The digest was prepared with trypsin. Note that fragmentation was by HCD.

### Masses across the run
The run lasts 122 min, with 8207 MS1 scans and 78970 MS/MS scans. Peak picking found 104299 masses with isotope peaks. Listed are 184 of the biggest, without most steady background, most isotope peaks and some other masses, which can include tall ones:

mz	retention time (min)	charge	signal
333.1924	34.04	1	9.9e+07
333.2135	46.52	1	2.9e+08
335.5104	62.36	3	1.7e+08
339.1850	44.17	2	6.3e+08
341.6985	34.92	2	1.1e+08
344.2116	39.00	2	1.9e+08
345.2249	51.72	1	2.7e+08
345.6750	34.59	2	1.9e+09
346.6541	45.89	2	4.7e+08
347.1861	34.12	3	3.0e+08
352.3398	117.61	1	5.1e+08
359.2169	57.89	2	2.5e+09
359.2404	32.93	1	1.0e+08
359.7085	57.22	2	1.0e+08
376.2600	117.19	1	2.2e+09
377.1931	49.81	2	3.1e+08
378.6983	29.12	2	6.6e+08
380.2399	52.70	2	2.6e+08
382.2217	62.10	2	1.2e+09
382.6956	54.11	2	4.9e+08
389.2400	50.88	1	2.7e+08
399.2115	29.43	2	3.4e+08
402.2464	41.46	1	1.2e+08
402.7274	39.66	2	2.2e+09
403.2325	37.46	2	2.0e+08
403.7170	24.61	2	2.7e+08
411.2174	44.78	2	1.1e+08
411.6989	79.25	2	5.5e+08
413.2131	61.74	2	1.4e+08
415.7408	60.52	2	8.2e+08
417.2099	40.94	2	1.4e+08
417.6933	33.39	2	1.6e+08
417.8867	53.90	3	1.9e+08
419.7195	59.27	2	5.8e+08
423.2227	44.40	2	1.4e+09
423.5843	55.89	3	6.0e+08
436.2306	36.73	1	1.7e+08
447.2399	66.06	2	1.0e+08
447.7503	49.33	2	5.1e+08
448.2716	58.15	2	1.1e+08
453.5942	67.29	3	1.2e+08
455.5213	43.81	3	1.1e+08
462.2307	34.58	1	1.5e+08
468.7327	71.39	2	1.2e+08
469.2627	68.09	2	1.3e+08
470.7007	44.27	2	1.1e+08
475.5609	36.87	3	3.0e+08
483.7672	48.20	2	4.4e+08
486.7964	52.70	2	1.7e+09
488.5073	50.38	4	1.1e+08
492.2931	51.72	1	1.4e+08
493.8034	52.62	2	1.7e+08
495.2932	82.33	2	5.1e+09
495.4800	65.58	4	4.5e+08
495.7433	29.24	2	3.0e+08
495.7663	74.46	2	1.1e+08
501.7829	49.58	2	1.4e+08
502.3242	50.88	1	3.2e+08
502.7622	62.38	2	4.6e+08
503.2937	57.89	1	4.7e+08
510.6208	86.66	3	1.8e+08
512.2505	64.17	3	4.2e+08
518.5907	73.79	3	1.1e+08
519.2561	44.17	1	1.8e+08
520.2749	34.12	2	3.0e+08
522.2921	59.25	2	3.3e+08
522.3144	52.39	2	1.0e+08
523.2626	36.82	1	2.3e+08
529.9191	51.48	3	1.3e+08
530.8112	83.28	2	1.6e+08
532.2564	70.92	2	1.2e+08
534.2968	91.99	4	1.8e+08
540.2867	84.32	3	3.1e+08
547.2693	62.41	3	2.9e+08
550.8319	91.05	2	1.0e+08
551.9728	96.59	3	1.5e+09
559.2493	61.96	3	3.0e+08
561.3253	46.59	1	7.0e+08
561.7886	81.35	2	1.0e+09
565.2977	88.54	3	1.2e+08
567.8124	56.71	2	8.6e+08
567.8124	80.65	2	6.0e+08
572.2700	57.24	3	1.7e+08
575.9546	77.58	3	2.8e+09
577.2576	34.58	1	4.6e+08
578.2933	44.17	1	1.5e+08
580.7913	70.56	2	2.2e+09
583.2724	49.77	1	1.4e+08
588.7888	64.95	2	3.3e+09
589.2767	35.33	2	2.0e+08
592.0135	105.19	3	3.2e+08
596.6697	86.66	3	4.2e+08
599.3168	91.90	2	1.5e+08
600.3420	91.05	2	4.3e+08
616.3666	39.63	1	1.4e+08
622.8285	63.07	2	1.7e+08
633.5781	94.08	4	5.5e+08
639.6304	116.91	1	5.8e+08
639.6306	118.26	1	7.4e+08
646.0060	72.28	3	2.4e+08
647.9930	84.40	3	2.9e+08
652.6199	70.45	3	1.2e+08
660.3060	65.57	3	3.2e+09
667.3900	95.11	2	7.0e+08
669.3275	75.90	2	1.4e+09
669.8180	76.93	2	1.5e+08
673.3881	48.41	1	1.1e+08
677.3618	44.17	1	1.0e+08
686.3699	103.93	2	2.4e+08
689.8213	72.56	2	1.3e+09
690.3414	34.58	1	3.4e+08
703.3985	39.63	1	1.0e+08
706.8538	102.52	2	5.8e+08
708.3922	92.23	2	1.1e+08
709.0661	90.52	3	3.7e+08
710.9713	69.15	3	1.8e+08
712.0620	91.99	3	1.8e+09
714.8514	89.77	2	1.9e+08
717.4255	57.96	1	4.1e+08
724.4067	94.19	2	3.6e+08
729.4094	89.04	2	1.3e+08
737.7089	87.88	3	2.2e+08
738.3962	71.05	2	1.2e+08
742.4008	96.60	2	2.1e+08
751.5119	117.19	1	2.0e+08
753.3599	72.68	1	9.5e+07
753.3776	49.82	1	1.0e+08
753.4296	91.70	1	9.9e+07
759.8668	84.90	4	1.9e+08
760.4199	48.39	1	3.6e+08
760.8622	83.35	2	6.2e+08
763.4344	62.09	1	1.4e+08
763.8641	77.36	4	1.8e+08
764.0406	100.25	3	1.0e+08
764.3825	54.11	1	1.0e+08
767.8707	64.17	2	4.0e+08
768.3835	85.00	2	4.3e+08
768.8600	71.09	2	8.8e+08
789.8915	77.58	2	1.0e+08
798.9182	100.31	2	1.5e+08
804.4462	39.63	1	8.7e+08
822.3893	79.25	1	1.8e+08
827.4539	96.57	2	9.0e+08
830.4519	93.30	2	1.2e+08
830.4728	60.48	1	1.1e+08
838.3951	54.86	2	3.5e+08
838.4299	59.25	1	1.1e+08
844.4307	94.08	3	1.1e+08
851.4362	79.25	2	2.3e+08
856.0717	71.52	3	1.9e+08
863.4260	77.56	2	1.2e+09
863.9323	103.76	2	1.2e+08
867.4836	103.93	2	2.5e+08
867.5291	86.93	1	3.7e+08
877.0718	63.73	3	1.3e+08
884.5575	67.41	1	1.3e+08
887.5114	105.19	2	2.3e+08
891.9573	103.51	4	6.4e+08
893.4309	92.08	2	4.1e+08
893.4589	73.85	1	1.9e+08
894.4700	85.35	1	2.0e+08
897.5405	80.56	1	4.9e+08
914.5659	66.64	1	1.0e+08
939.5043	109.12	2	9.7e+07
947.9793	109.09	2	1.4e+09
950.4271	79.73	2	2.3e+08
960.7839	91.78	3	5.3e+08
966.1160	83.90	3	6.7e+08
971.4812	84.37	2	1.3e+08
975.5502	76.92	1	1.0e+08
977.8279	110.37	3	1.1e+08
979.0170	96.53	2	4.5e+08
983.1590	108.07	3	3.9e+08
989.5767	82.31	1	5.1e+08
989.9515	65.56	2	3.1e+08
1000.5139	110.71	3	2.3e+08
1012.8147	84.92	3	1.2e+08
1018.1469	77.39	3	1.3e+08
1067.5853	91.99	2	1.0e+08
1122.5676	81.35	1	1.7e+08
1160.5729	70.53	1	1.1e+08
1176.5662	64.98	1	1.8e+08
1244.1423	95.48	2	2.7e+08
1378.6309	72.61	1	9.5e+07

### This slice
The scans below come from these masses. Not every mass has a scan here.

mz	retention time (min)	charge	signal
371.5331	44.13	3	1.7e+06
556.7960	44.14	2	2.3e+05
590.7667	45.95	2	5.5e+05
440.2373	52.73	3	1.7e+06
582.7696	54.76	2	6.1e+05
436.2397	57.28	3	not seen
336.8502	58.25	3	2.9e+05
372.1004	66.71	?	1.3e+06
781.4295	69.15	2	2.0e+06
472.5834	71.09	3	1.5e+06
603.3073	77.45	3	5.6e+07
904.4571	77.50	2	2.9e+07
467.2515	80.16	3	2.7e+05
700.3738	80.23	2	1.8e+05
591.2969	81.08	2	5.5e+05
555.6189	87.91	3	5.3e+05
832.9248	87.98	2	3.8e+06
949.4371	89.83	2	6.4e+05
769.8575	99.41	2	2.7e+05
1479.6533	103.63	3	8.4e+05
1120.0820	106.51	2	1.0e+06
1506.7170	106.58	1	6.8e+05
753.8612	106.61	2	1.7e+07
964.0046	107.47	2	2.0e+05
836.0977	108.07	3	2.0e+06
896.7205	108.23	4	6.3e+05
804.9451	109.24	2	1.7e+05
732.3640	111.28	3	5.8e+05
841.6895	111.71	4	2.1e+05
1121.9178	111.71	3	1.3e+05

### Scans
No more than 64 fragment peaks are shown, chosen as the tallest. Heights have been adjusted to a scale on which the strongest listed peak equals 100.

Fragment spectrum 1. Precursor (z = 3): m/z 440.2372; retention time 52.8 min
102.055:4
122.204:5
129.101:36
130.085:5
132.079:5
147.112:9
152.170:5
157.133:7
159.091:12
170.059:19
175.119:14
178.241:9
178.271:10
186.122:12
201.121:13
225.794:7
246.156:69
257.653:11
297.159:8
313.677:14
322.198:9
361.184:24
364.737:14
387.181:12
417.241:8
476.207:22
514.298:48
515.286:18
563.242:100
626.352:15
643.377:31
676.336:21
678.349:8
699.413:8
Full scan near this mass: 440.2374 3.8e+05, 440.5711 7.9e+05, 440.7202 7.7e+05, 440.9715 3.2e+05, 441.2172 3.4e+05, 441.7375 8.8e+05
Top candidate: KKTGLDISDDAR (prob. 0.99)
Assigned peaks:
175.119	y1+
246.156	y2+
361.184	y3+
476.207	y4+
563.242	y5+
676.336	y6+
129.101	b2++
643.377	b6+
322.198	b6++
387.181	y7-H2O++
626.352	b6-NH3+
313.677	b6-NH3++

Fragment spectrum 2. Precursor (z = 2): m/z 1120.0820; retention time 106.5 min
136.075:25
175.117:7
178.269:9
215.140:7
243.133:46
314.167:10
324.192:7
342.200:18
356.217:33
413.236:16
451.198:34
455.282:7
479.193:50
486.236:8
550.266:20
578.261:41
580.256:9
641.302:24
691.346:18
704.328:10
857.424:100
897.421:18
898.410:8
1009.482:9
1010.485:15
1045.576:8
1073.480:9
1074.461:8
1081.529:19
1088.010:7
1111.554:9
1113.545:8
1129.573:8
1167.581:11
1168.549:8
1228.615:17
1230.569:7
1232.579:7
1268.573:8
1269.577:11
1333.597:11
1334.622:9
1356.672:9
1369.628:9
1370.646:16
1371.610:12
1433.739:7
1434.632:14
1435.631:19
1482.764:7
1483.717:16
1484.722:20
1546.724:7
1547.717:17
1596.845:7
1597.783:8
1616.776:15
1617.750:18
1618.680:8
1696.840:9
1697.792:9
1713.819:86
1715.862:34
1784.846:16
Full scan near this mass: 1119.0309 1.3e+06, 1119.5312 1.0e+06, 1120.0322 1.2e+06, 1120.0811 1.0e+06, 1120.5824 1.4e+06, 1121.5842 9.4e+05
Top candidate: IELVAPPYQFAIYNNFSPR (prob. 0.99)
Assigned peaks:
175.117	y1+
897.421	y7+
1081.529	y9+
1228.615	y10+
1356.672	y11+
1616.776	y13+
1713.819	y14+
857.424	y14++
1784.846	y15+
243.133	b2+
356.217	b3+
455.282	b4+
1696.840	y14-NH3+
1715.862	b15-H2O+
215.140	a2+
1111.554	prec-NH3++
324.192	internal-ELV-H2O
342.200	internal-ELV
413.236	internal-ELVA
136.075	Y immonium

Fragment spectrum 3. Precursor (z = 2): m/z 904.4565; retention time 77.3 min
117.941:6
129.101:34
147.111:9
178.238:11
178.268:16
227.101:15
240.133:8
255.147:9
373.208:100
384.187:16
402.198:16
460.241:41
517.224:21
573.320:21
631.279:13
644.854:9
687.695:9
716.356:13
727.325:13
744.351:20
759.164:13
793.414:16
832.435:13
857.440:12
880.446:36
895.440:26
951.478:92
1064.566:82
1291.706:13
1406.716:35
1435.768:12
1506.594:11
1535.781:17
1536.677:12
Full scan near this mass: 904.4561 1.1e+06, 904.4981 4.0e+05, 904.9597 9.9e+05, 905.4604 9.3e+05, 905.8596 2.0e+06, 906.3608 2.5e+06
Top candidate: GSKEDNLIASGYLSPEK (prob. 0.99)
Assigned peaks:
147.111	y1+
373.208	y3+
460.241	y4+
573.320	y5+
793.414	y7+
880.446	y8+
951.478	y9+
1064.566	y10+
1291.706	y12+
1406.716	y13+
1535.781	y14+
832.435	y15++
402.198	b4+
517.224	b5+
631.279	b6+
744.351	b7+
857.440	b8+
129.101	y1-H2O+
255.147	b3-H2O+
384.187	b4-H2O+
727.325	b7-NH3+
716.356	a7+
895.440	prec-H2O++
227.101	internal-PE

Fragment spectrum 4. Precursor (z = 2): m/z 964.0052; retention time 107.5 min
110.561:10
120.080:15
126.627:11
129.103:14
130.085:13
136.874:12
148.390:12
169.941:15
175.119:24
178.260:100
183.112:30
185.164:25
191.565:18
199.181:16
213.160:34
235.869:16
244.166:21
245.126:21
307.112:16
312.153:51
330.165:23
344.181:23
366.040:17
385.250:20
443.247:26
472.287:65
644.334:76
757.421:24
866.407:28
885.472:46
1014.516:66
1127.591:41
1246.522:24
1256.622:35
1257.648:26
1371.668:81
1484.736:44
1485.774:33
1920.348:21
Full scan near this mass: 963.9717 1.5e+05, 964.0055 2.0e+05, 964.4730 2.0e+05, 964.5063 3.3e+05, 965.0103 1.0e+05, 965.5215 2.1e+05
Top candidate: VTELLDELEQLGDSPIR (prob. 0.99)
Assigned peaks:
175.119	y1+
385.250	y3+
472.287	y4+
644.334	y6+
757.421	y7+
885.472	y8+
1014.516	y9+
1127.591	y10+
1371.668	y12+
1484.736	y13+
330.165	b3+
443.247	b4+
183.112	b2-H2O+
312.153	b3-H2O+
344.181	internal-TEL

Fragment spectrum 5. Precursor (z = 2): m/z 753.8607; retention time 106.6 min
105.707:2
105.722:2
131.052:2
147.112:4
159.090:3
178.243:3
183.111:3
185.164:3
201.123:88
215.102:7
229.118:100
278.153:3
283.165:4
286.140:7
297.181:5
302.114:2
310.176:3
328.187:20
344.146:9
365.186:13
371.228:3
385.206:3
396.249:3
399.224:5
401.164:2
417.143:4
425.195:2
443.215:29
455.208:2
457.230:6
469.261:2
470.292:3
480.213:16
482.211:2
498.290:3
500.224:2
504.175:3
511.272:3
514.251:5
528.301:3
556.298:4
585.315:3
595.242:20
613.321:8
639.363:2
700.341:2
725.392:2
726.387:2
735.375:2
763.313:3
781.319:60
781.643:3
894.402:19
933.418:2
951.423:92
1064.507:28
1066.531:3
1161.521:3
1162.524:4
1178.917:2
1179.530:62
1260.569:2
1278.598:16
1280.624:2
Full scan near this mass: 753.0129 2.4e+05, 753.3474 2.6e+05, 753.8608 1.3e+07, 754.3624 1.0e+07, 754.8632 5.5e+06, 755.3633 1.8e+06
Top candidate: DLVDLGIWDDSMK (prob. 0.99)
Assigned peaks:
147.112	y1+
278.153	y2+
365.186	y3+
480.213	y4+
595.242	y5+
781.319	y6+
894.402	y7+
951.423	y8+
1064.507	y9+
1179.530	y10+
1278.598	y11+
229.118	b2+
328.187	b3+
443.215	b4+
556.298	b5+
613.321	b6+
763.313	y6-H2O+
933.418	y8-H2O+
1161.521	y10-H2O+
310.176	b3-H2O+
201.123	a2+
528.301	a5+
215.102	internal-VD
286.140	internal-DLG
302.114	internal-WD
385.206	internal-VDLG
399.224	internal-DLGI
417.143	internal-WDD
504.175	internal-WDDS
159.090	W immonium
1162.524	y10-H2O+ 13C

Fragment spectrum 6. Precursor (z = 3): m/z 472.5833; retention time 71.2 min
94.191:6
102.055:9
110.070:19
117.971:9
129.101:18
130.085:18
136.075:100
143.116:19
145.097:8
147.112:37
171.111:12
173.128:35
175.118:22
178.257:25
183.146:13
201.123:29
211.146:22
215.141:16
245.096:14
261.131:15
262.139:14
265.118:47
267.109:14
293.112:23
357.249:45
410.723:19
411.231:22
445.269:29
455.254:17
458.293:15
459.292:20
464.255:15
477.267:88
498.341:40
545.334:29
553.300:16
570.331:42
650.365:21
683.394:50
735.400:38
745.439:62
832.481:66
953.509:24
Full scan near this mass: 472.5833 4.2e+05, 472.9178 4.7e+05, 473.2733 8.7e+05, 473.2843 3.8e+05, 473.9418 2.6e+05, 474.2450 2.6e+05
Top candidate: YEAVPM[Oxidation]LHNVVK (prob. 0.90)
Assigned peaks:
147.112	y1+
173.128	y3++
459.292	y4+
477.267	y8++
293.112	b2+
129.101	y1-H2O+
130.085	y1-NH3+
445.269	y8-CH4SO++
265.118	a2+
102.055	E immonium
110.070	H immonium
136.075	Y immonium

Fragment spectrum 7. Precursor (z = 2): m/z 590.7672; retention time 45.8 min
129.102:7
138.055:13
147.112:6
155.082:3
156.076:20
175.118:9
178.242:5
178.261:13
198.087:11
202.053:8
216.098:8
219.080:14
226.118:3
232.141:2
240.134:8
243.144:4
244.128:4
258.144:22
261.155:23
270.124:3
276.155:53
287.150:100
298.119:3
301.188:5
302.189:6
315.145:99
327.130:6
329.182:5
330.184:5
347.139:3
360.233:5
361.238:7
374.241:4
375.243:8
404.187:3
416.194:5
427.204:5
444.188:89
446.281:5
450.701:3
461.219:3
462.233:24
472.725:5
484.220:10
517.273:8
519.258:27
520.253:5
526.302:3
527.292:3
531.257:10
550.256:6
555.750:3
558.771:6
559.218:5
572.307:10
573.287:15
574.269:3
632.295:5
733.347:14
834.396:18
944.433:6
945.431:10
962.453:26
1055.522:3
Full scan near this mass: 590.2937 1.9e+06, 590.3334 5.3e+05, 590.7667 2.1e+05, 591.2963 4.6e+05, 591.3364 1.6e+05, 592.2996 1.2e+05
Top candidate: AM[Oxidation]QTTDLNDR (prob. 0.90)
Assigned peaks:
175.118	y1+
404.187	y3+
517.273	y4+
632.295	y5+
733.347	y6+
834.396	y7+
962.453	y8+
219.080	b2+
347.139	b3+
945.431	y8-NH3+
472.725	y8-H2O++
155.082	b2-CH4SO+
558.771	prec-CH4SO++

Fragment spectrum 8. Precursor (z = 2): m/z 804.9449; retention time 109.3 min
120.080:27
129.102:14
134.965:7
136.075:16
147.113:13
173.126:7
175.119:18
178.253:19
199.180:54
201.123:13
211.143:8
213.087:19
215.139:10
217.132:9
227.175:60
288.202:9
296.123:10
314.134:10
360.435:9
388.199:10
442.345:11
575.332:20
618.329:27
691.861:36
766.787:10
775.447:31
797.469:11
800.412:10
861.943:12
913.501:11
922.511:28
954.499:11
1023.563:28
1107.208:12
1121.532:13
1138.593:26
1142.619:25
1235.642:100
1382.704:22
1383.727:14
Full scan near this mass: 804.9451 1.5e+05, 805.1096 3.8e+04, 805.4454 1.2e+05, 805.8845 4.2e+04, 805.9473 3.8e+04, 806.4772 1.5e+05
Top candidate: LIFPDTFSIC[+71.0371]LLR (prob. 0.90)
Assigned peaks:
175.119	y1+
288.202	y2+
575.332	y4+
775.447	y6+
922.511	y7+
1023.563	y8+
1138.593	y9+
1235.642	y10+
618.329	y10++
1382.704	y11+
691.861	y11++
227.175	b2+
199.180	a2+
173.126	internal-SI-CO
201.123	internal-SI
213.087	internal-PD
296.123	internal-PDT-H2O
314.134	internal-PDT
120.080	F immonium

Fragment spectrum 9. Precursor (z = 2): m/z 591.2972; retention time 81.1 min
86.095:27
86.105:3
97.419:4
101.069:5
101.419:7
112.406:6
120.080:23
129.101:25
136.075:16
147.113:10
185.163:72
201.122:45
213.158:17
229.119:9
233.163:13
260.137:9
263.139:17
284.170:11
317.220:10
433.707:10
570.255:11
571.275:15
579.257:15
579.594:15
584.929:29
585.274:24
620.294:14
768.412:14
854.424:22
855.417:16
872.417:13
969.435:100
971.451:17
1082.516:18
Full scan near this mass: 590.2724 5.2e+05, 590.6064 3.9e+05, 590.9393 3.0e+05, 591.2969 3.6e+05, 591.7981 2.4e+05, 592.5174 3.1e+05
Top candidate: VLDSFC[+71.0371]EGLK (prob. 0.90)
Assigned peaks:
147.113	y1+
317.220	y3+
854.424	y7+
969.435	y8+
1082.516	y9+
213.158	b2+
129.101	y1-H2O+
185.163	a2+
201.122	internal-LD-CO
229.119	internal-LD
86.095	L/I immonium
120.080	F immonium

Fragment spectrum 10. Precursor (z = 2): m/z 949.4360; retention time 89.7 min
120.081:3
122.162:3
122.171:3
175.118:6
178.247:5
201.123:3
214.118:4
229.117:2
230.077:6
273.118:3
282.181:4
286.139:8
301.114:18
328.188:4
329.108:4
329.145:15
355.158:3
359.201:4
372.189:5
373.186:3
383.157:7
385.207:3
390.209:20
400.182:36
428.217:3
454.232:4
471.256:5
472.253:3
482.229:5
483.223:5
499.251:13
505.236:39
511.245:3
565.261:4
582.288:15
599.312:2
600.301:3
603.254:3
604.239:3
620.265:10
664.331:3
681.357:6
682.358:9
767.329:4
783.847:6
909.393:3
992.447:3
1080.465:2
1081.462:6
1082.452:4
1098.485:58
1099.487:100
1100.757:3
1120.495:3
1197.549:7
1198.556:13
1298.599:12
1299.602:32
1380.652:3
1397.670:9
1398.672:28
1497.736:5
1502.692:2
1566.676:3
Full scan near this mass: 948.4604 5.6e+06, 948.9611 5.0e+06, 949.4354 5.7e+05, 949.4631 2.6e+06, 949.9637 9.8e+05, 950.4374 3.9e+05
Top candidate: LAFPDGIQM[Oxidation]YEEEPSR (prob. 0.90)
Assigned peaks:
175.118	y1+
359.201	y3+
909.393	y7+
1566.676	y13+
783.847	y13++
1120.495	y9-CH4SO+
120.081	F immonium

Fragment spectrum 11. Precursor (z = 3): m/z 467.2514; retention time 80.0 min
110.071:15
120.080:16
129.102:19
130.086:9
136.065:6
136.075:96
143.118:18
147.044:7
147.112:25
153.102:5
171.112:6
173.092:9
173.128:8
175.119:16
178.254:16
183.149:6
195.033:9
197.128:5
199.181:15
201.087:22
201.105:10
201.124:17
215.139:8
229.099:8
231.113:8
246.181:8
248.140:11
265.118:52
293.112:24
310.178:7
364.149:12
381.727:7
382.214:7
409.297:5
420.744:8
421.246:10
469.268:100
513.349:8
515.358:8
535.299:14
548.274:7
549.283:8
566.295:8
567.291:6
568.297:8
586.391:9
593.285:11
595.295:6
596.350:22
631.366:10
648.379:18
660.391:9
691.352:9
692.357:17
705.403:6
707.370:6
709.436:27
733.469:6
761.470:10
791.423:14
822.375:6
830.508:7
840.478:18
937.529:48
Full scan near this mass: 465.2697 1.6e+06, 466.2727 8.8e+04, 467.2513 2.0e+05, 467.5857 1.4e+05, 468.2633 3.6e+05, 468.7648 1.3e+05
Relative to scan 6, this peptide measures about 16.00 Da lighter. Recurring here: that scan's b2+, y1+ and y3++. Shifted by that mass, divided by the ion's charge: that scan's y8++ to 469.268.
Top candidate: YEAVPMLHNVVK (prob. 0.99)
Assigned peaks:
147.112	y1+
246.181	y2+
173.128	y3++
596.350	y5+
709.436	y6+
840.478	y7+
420.744	y7++
937.529	y8+
469.268	y8++
293.112	b2+
364.149	b3+
129.102	y1-H2O+
130.086	y1-NH3+
265.118	a2+
143.118	internal-AV-CO
171.112	internal-AV
173.092	internal-EA-CO
197.128	internal-VP
201.087	internal-EA
201.105	internal-PM-CO
229.099	internal-PM
593.285	internal-PMLHN
692.357	internal-PMLHNV
110.071	H immonium
136.075	Y immonium

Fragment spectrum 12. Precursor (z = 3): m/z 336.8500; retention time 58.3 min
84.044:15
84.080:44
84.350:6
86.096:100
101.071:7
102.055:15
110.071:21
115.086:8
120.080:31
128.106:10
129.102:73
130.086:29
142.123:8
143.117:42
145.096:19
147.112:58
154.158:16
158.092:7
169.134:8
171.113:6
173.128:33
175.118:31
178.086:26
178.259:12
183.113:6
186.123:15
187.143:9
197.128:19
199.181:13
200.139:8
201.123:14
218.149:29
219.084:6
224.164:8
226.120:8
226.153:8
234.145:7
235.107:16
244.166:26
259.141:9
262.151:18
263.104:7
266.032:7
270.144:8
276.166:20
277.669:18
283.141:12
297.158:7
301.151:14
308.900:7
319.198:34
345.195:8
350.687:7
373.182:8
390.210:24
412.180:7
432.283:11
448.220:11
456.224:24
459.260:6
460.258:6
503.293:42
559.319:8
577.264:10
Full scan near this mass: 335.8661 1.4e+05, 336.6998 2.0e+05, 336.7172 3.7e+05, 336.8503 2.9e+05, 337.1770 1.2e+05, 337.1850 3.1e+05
Top candidate: GKDFEITAK (prob. 0.99)
Assigned peaks:
147.112	y1+
218.149	y2+
319.198	y3+
432.283	y4+
186.123	b2+
301.151	b3+
448.220	b4+
577.264	b5+
129.102	y1-H2O+
130.086	y1-NH3+
200.139	y2-H2O+
201.123	y2-NH3+
283.141	b3-H2O+
84.044	E-H2O immonium
84.080	K-NH3 immonium
86.096	L/I immonium
102.055	E immonium
120.080	F immonium

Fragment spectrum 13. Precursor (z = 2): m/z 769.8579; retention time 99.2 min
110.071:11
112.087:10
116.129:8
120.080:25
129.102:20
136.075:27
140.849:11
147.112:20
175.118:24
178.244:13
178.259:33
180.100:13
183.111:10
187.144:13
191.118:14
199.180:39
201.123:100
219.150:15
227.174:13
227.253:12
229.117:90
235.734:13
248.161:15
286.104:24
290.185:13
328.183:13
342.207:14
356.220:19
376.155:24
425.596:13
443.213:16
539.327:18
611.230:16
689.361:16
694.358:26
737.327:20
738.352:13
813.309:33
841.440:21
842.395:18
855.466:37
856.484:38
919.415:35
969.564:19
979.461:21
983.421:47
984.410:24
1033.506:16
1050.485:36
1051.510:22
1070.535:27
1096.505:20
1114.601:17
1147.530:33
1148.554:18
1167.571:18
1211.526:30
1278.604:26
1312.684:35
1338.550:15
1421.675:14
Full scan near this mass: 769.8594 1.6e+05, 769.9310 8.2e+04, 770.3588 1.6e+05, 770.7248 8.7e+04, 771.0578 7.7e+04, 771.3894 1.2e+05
Relative to scan 5, the neutral mass is about 31.99 Da heavier. Shared peaks include that scan's b2+, b3+, b4+ and y1+. Moved by the same mass: scan 5's y6+ to 813.309, y8+ to 983.421, y9+ to 1096.505, y10+ to 1211.526.
Top candidate: DLVDLGIW[Oxidation]DDSM[Oxidation]K (prob. 0.90)
Assigned peaks:
147.112	y1+
611.230	y5+
813.309	y6+
983.421	y8+
1096.505	y9+
1211.526	y10+
229.117	b2+
328.183	b3+
443.213	b4+
129.102	y1-H2O+
919.415	y8-CH4SO+
1147.530	y10-CH4SO+
201.123	a2+

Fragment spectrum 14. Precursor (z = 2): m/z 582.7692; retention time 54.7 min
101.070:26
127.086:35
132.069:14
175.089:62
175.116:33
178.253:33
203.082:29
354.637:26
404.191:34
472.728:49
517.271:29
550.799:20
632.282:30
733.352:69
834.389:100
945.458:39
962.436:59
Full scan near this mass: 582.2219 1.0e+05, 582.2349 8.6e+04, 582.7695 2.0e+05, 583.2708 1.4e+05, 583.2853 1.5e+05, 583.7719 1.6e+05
Against scan 7, the neutral mass is about 16.00 Da lighter. Recurring here: scan 7's y1+, y3+, y4+, y6+, y7+ and y8+. Moved by the same mass: scan 7's b2+ to 203.082.
Top candidate: AMQTTDLNDR (prob. 0.99)
Assigned peaks:
175.116	y1+
404.191	y3+
517.271	y4+
733.352	y6+
834.389	y7+
962.436	y8+
203.082	b2+
472.728	y8-H2O++
175.089	a2+
101.070	Q immonium

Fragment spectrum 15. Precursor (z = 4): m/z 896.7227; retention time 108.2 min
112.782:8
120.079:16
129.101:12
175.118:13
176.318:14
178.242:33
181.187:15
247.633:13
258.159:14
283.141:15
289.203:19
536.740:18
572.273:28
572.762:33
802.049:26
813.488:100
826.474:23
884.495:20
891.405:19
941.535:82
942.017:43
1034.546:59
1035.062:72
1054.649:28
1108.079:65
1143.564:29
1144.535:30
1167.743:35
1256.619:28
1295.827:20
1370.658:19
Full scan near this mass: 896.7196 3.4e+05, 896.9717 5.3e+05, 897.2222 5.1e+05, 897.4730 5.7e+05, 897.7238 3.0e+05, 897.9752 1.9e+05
Top candidate: VWNKPSDMNALIFWDDNELQLLKPSLVLER (prob. 0.90)
Assigned peaks:
175.118	y1+
813.488	y7+
1054.649	y9+
1167.743	y10+
1295.827	y11+
826.474	y14++
941.535	y16++
1034.546	y17++
1108.079	y18++
536.740	b9++
572.273	b10++
1256.619	b11+
258.159	a2+
120.079	F immonium

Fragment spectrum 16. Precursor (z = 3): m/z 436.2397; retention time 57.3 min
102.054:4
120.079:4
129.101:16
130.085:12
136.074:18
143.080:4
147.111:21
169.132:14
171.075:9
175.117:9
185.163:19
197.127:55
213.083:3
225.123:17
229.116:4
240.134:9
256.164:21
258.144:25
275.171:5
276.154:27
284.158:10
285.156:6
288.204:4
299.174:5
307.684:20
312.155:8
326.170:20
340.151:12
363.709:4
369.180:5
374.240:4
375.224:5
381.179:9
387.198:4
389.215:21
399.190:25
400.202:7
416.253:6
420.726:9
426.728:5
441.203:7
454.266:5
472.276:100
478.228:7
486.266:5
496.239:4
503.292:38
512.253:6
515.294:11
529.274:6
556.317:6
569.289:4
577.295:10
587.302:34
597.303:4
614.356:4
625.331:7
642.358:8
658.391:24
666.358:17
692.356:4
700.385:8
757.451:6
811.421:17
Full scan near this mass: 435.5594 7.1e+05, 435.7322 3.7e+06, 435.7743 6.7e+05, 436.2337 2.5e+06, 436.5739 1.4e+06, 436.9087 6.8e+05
Top candidate: not identified

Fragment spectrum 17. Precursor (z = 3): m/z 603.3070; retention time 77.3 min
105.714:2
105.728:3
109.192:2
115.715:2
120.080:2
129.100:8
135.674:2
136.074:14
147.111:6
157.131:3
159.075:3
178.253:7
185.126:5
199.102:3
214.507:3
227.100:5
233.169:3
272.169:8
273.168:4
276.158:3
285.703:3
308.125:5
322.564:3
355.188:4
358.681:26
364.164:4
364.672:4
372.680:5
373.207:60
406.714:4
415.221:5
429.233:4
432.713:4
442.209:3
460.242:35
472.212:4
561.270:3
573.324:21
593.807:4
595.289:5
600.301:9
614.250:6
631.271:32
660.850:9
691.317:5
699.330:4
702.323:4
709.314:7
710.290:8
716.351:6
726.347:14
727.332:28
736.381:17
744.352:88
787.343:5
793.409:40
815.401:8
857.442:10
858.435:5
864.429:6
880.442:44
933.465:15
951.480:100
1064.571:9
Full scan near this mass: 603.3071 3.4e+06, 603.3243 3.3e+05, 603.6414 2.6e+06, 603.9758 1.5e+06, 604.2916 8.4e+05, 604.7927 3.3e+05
Same neutral mass as scan 3, in a different charge state and at about the same time. Recurring here: that scan's y1+, y3+, y4+, y5+, y7+, y8+, y9+ and y10+.
Top candidate: GSKEDNLIASGYLSPEK (prob. 0.99)
Assigned peaks:
147.111	y1+
276.158	y2+
373.207	y3+
460.242	y4+
573.324	y5+
736.381	y6+
793.409	y7+
880.442	y8+
951.480	y9+
1064.571	y10+
631.271	b6+
744.352	b7+
372.680	b7++
857.442	b8+
933.465	y9-H2O+
614.250	b6-NH3+
726.347	b7-H2O+
727.332	b7-NH3+
364.164	b7-NH3++
159.075	internal-AS
227.100	internal-PE
308.125	internal-SGY
136.074	Y immonium

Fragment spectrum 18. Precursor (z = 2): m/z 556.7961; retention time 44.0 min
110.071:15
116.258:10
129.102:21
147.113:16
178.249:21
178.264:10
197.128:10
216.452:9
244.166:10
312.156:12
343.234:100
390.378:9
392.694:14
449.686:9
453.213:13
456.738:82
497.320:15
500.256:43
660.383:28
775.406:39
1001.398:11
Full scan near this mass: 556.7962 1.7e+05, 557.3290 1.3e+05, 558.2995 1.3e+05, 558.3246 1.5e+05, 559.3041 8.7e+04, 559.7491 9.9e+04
Top candidate: ISHDYPRPK (prob. 0.99)
Assigned peaks:
147.113	y1+
244.166	y2+
497.320	y4+
660.383	y5+
775.406	y6+
456.738	y7++
500.256	y8++
453.213	b4+
129.102	y1-H2O+
110.071	H immonium

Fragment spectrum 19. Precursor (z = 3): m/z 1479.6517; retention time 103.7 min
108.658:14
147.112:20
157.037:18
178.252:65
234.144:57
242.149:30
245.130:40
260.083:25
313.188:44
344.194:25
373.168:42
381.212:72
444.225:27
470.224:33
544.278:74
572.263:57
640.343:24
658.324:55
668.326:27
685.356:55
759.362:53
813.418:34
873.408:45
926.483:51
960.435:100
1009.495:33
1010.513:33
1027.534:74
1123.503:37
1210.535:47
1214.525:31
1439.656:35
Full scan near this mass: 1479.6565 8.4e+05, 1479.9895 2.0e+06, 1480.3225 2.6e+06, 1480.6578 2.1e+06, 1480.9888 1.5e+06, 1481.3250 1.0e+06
Top candidate: GSDLQAIQLTPISGDYSTYVMADNNNNDNDSYSNTNYFSK (prob. 0.90)
Assigned peaks:
147.112	y1+
234.144	y2+
381.212	y3+
544.278	y4+
658.324	y5+
759.362	y6+
873.408	y7+
960.435	y8+
1123.503	y9+
1210.535	y10+
260.083	b3+
373.168	b4+
572.263	b6+
685.356	b7+
813.418	b8+
926.483	b9+
1027.534	b10+
668.326	b7-NH3+
1010.513	b10-NH3+
242.149	internal-LQ
470.224	internal-PISGD

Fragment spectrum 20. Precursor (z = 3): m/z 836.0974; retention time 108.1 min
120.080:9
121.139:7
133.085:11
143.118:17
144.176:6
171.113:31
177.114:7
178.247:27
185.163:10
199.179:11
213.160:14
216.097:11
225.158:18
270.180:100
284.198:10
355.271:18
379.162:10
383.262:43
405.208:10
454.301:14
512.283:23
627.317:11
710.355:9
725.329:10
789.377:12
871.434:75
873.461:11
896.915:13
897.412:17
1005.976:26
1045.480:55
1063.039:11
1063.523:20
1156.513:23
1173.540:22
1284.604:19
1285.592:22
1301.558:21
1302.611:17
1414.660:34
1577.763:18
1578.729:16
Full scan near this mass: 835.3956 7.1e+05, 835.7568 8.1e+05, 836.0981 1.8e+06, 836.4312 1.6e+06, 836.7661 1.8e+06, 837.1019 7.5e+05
Top candidate: GLVLIAFSQYLQQC[+71.0371]PFDEHVK (prob. 0.90)
Assigned peaks:
512.283	y4+
627.317	y5+
871.434	y7+
1045.480	y8+
1173.540	y9+
1414.660	y11+
1577.763	y12+
789.377	y12++
896.915	y14++
1005.976	y16++
171.113	b2+
270.180	b3+
383.262	b4+
1156.513	y9-NH3+
143.118	a2+
355.271	a4+
213.160	internal-LV
216.097	internal-SQ
379.162	internal-SQY
725.329	internal-PFDEHV
120.080	F immonium
897.412	y14++ 13C

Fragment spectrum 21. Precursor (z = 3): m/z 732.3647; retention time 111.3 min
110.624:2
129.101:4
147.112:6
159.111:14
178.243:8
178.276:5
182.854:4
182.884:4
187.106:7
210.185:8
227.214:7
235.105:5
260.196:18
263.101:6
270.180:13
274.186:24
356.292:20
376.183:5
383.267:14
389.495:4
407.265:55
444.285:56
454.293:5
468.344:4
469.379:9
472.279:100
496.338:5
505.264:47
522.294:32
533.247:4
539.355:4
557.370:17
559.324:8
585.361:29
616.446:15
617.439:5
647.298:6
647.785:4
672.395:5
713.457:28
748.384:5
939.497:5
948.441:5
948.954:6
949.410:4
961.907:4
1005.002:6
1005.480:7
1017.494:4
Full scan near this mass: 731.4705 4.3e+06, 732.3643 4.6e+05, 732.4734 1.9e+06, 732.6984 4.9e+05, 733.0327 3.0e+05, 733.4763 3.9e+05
Top candidate: SVIDGLDVLDLDETILGDVR with a calcium ion in place of two protons (+37.947 Da); the site is not settled (prob. 0.40)
Assigned peaks:
274.186	y2+
559.324	y5+
672.395	y6+
748.384	y13++
948.441	y17++
1005.002	y18++
187.106	b2+
159.111	a2+

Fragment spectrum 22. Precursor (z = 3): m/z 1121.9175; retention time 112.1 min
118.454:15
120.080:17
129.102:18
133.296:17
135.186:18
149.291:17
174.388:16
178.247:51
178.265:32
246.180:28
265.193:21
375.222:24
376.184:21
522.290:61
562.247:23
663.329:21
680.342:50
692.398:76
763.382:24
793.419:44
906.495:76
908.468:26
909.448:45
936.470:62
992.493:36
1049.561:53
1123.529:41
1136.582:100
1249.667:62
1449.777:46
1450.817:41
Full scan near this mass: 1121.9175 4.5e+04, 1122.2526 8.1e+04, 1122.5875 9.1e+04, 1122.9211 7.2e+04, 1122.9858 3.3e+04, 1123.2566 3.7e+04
Top candidate: GKEEHVLIFDLGGGTFDVSLLSIEDGIFEVK (prob. 0.90)
Assigned peaks:
246.180	y2+
375.222	y3+
522.290	y4+
692.398	y6+
936.470	y8+
1049.561	y9+
1136.582	y10+
1249.667	y11+
1449.777	y13+
680.342	b6+
793.419	b7+
906.495	b8+
129.102	y1-H2O+
992.493	b19-H2O++
376.184	internal-IFD
120.080	F immonium

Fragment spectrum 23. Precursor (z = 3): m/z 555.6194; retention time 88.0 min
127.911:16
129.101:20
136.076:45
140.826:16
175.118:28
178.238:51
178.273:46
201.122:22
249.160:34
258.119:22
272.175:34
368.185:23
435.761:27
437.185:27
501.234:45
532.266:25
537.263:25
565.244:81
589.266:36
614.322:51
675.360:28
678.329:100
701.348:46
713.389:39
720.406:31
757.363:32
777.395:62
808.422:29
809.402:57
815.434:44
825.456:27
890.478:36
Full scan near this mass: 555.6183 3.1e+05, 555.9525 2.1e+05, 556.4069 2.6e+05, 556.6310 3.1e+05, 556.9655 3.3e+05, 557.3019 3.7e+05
Top candidate: NQFQASVLVIQM[Oxidation]DR (prob. 0.99)
Assigned peaks:
175.118	y1+
437.185	y3+
565.244	y4+
678.329	y5+
777.395	y6+
890.478	y7+
589.266	b5+
757.363	b7-H2O+

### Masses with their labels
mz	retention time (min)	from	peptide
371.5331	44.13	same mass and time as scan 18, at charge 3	ISHDYPRPK
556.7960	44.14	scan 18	ISHDYPRPK
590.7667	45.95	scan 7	AM[Oxidation]QTTDLNDR
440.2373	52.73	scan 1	KKTGLDISDDAR
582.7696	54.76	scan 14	AMQTTDLNDR
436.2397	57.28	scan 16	not assigned
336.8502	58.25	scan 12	GKDFEITAK
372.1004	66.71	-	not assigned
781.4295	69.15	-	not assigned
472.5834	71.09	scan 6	YEAVPM[Oxidation]LHNVVK
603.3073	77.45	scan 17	GSKEDNLIASGYLSPEK
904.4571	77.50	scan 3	GSKEDNLIASGYLSPEK
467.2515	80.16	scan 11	YEAVPMLHNVVK
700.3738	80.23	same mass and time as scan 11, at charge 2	YEAVPMLHNVVK
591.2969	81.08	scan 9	VLDSFC[+71.0371]EGLK
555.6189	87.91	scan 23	NQFQASVLVIQM[Oxidation]DR
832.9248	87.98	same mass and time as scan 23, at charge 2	NQFQASVLVIQM[Oxidation]DR
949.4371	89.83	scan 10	LAFPDGIQM[Oxidation]YEEEPSR
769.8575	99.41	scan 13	DLVDLGIW[Oxidation]DDSM[Oxidation]K
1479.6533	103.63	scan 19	GSDLQAIQLTPISGDYSTYVMADNNNNDNDSYSNTNYFSK
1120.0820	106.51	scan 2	IELVAPPYQFAIYNNFSPR
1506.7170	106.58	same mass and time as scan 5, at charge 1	DLVDLGIWDDSMK
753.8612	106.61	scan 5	DLVDLGIWDDSMK
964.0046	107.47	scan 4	VTELLDELEQLGDSPIR
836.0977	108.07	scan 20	GLVLIAFSQYLQQC[+71.0371]PFDEHVK
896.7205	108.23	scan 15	VWNKPSDMNALIFWDDNELQLLKPSLVLER
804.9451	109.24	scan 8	LIFPDTFSIC[+71.0371]LLR
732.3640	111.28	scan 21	SVIDGLDVLDLDETILGDVR, carrying a calcium ion in place of two protons (+37.947 Da) at an undetermined site (only a guess)
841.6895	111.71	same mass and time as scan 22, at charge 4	GKEEHVLIFDLGGGTFDVSLLSIEDGIFEVK
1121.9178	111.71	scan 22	GKEEHVLIFDLGGGTFDVSLLSIEDGIFEVK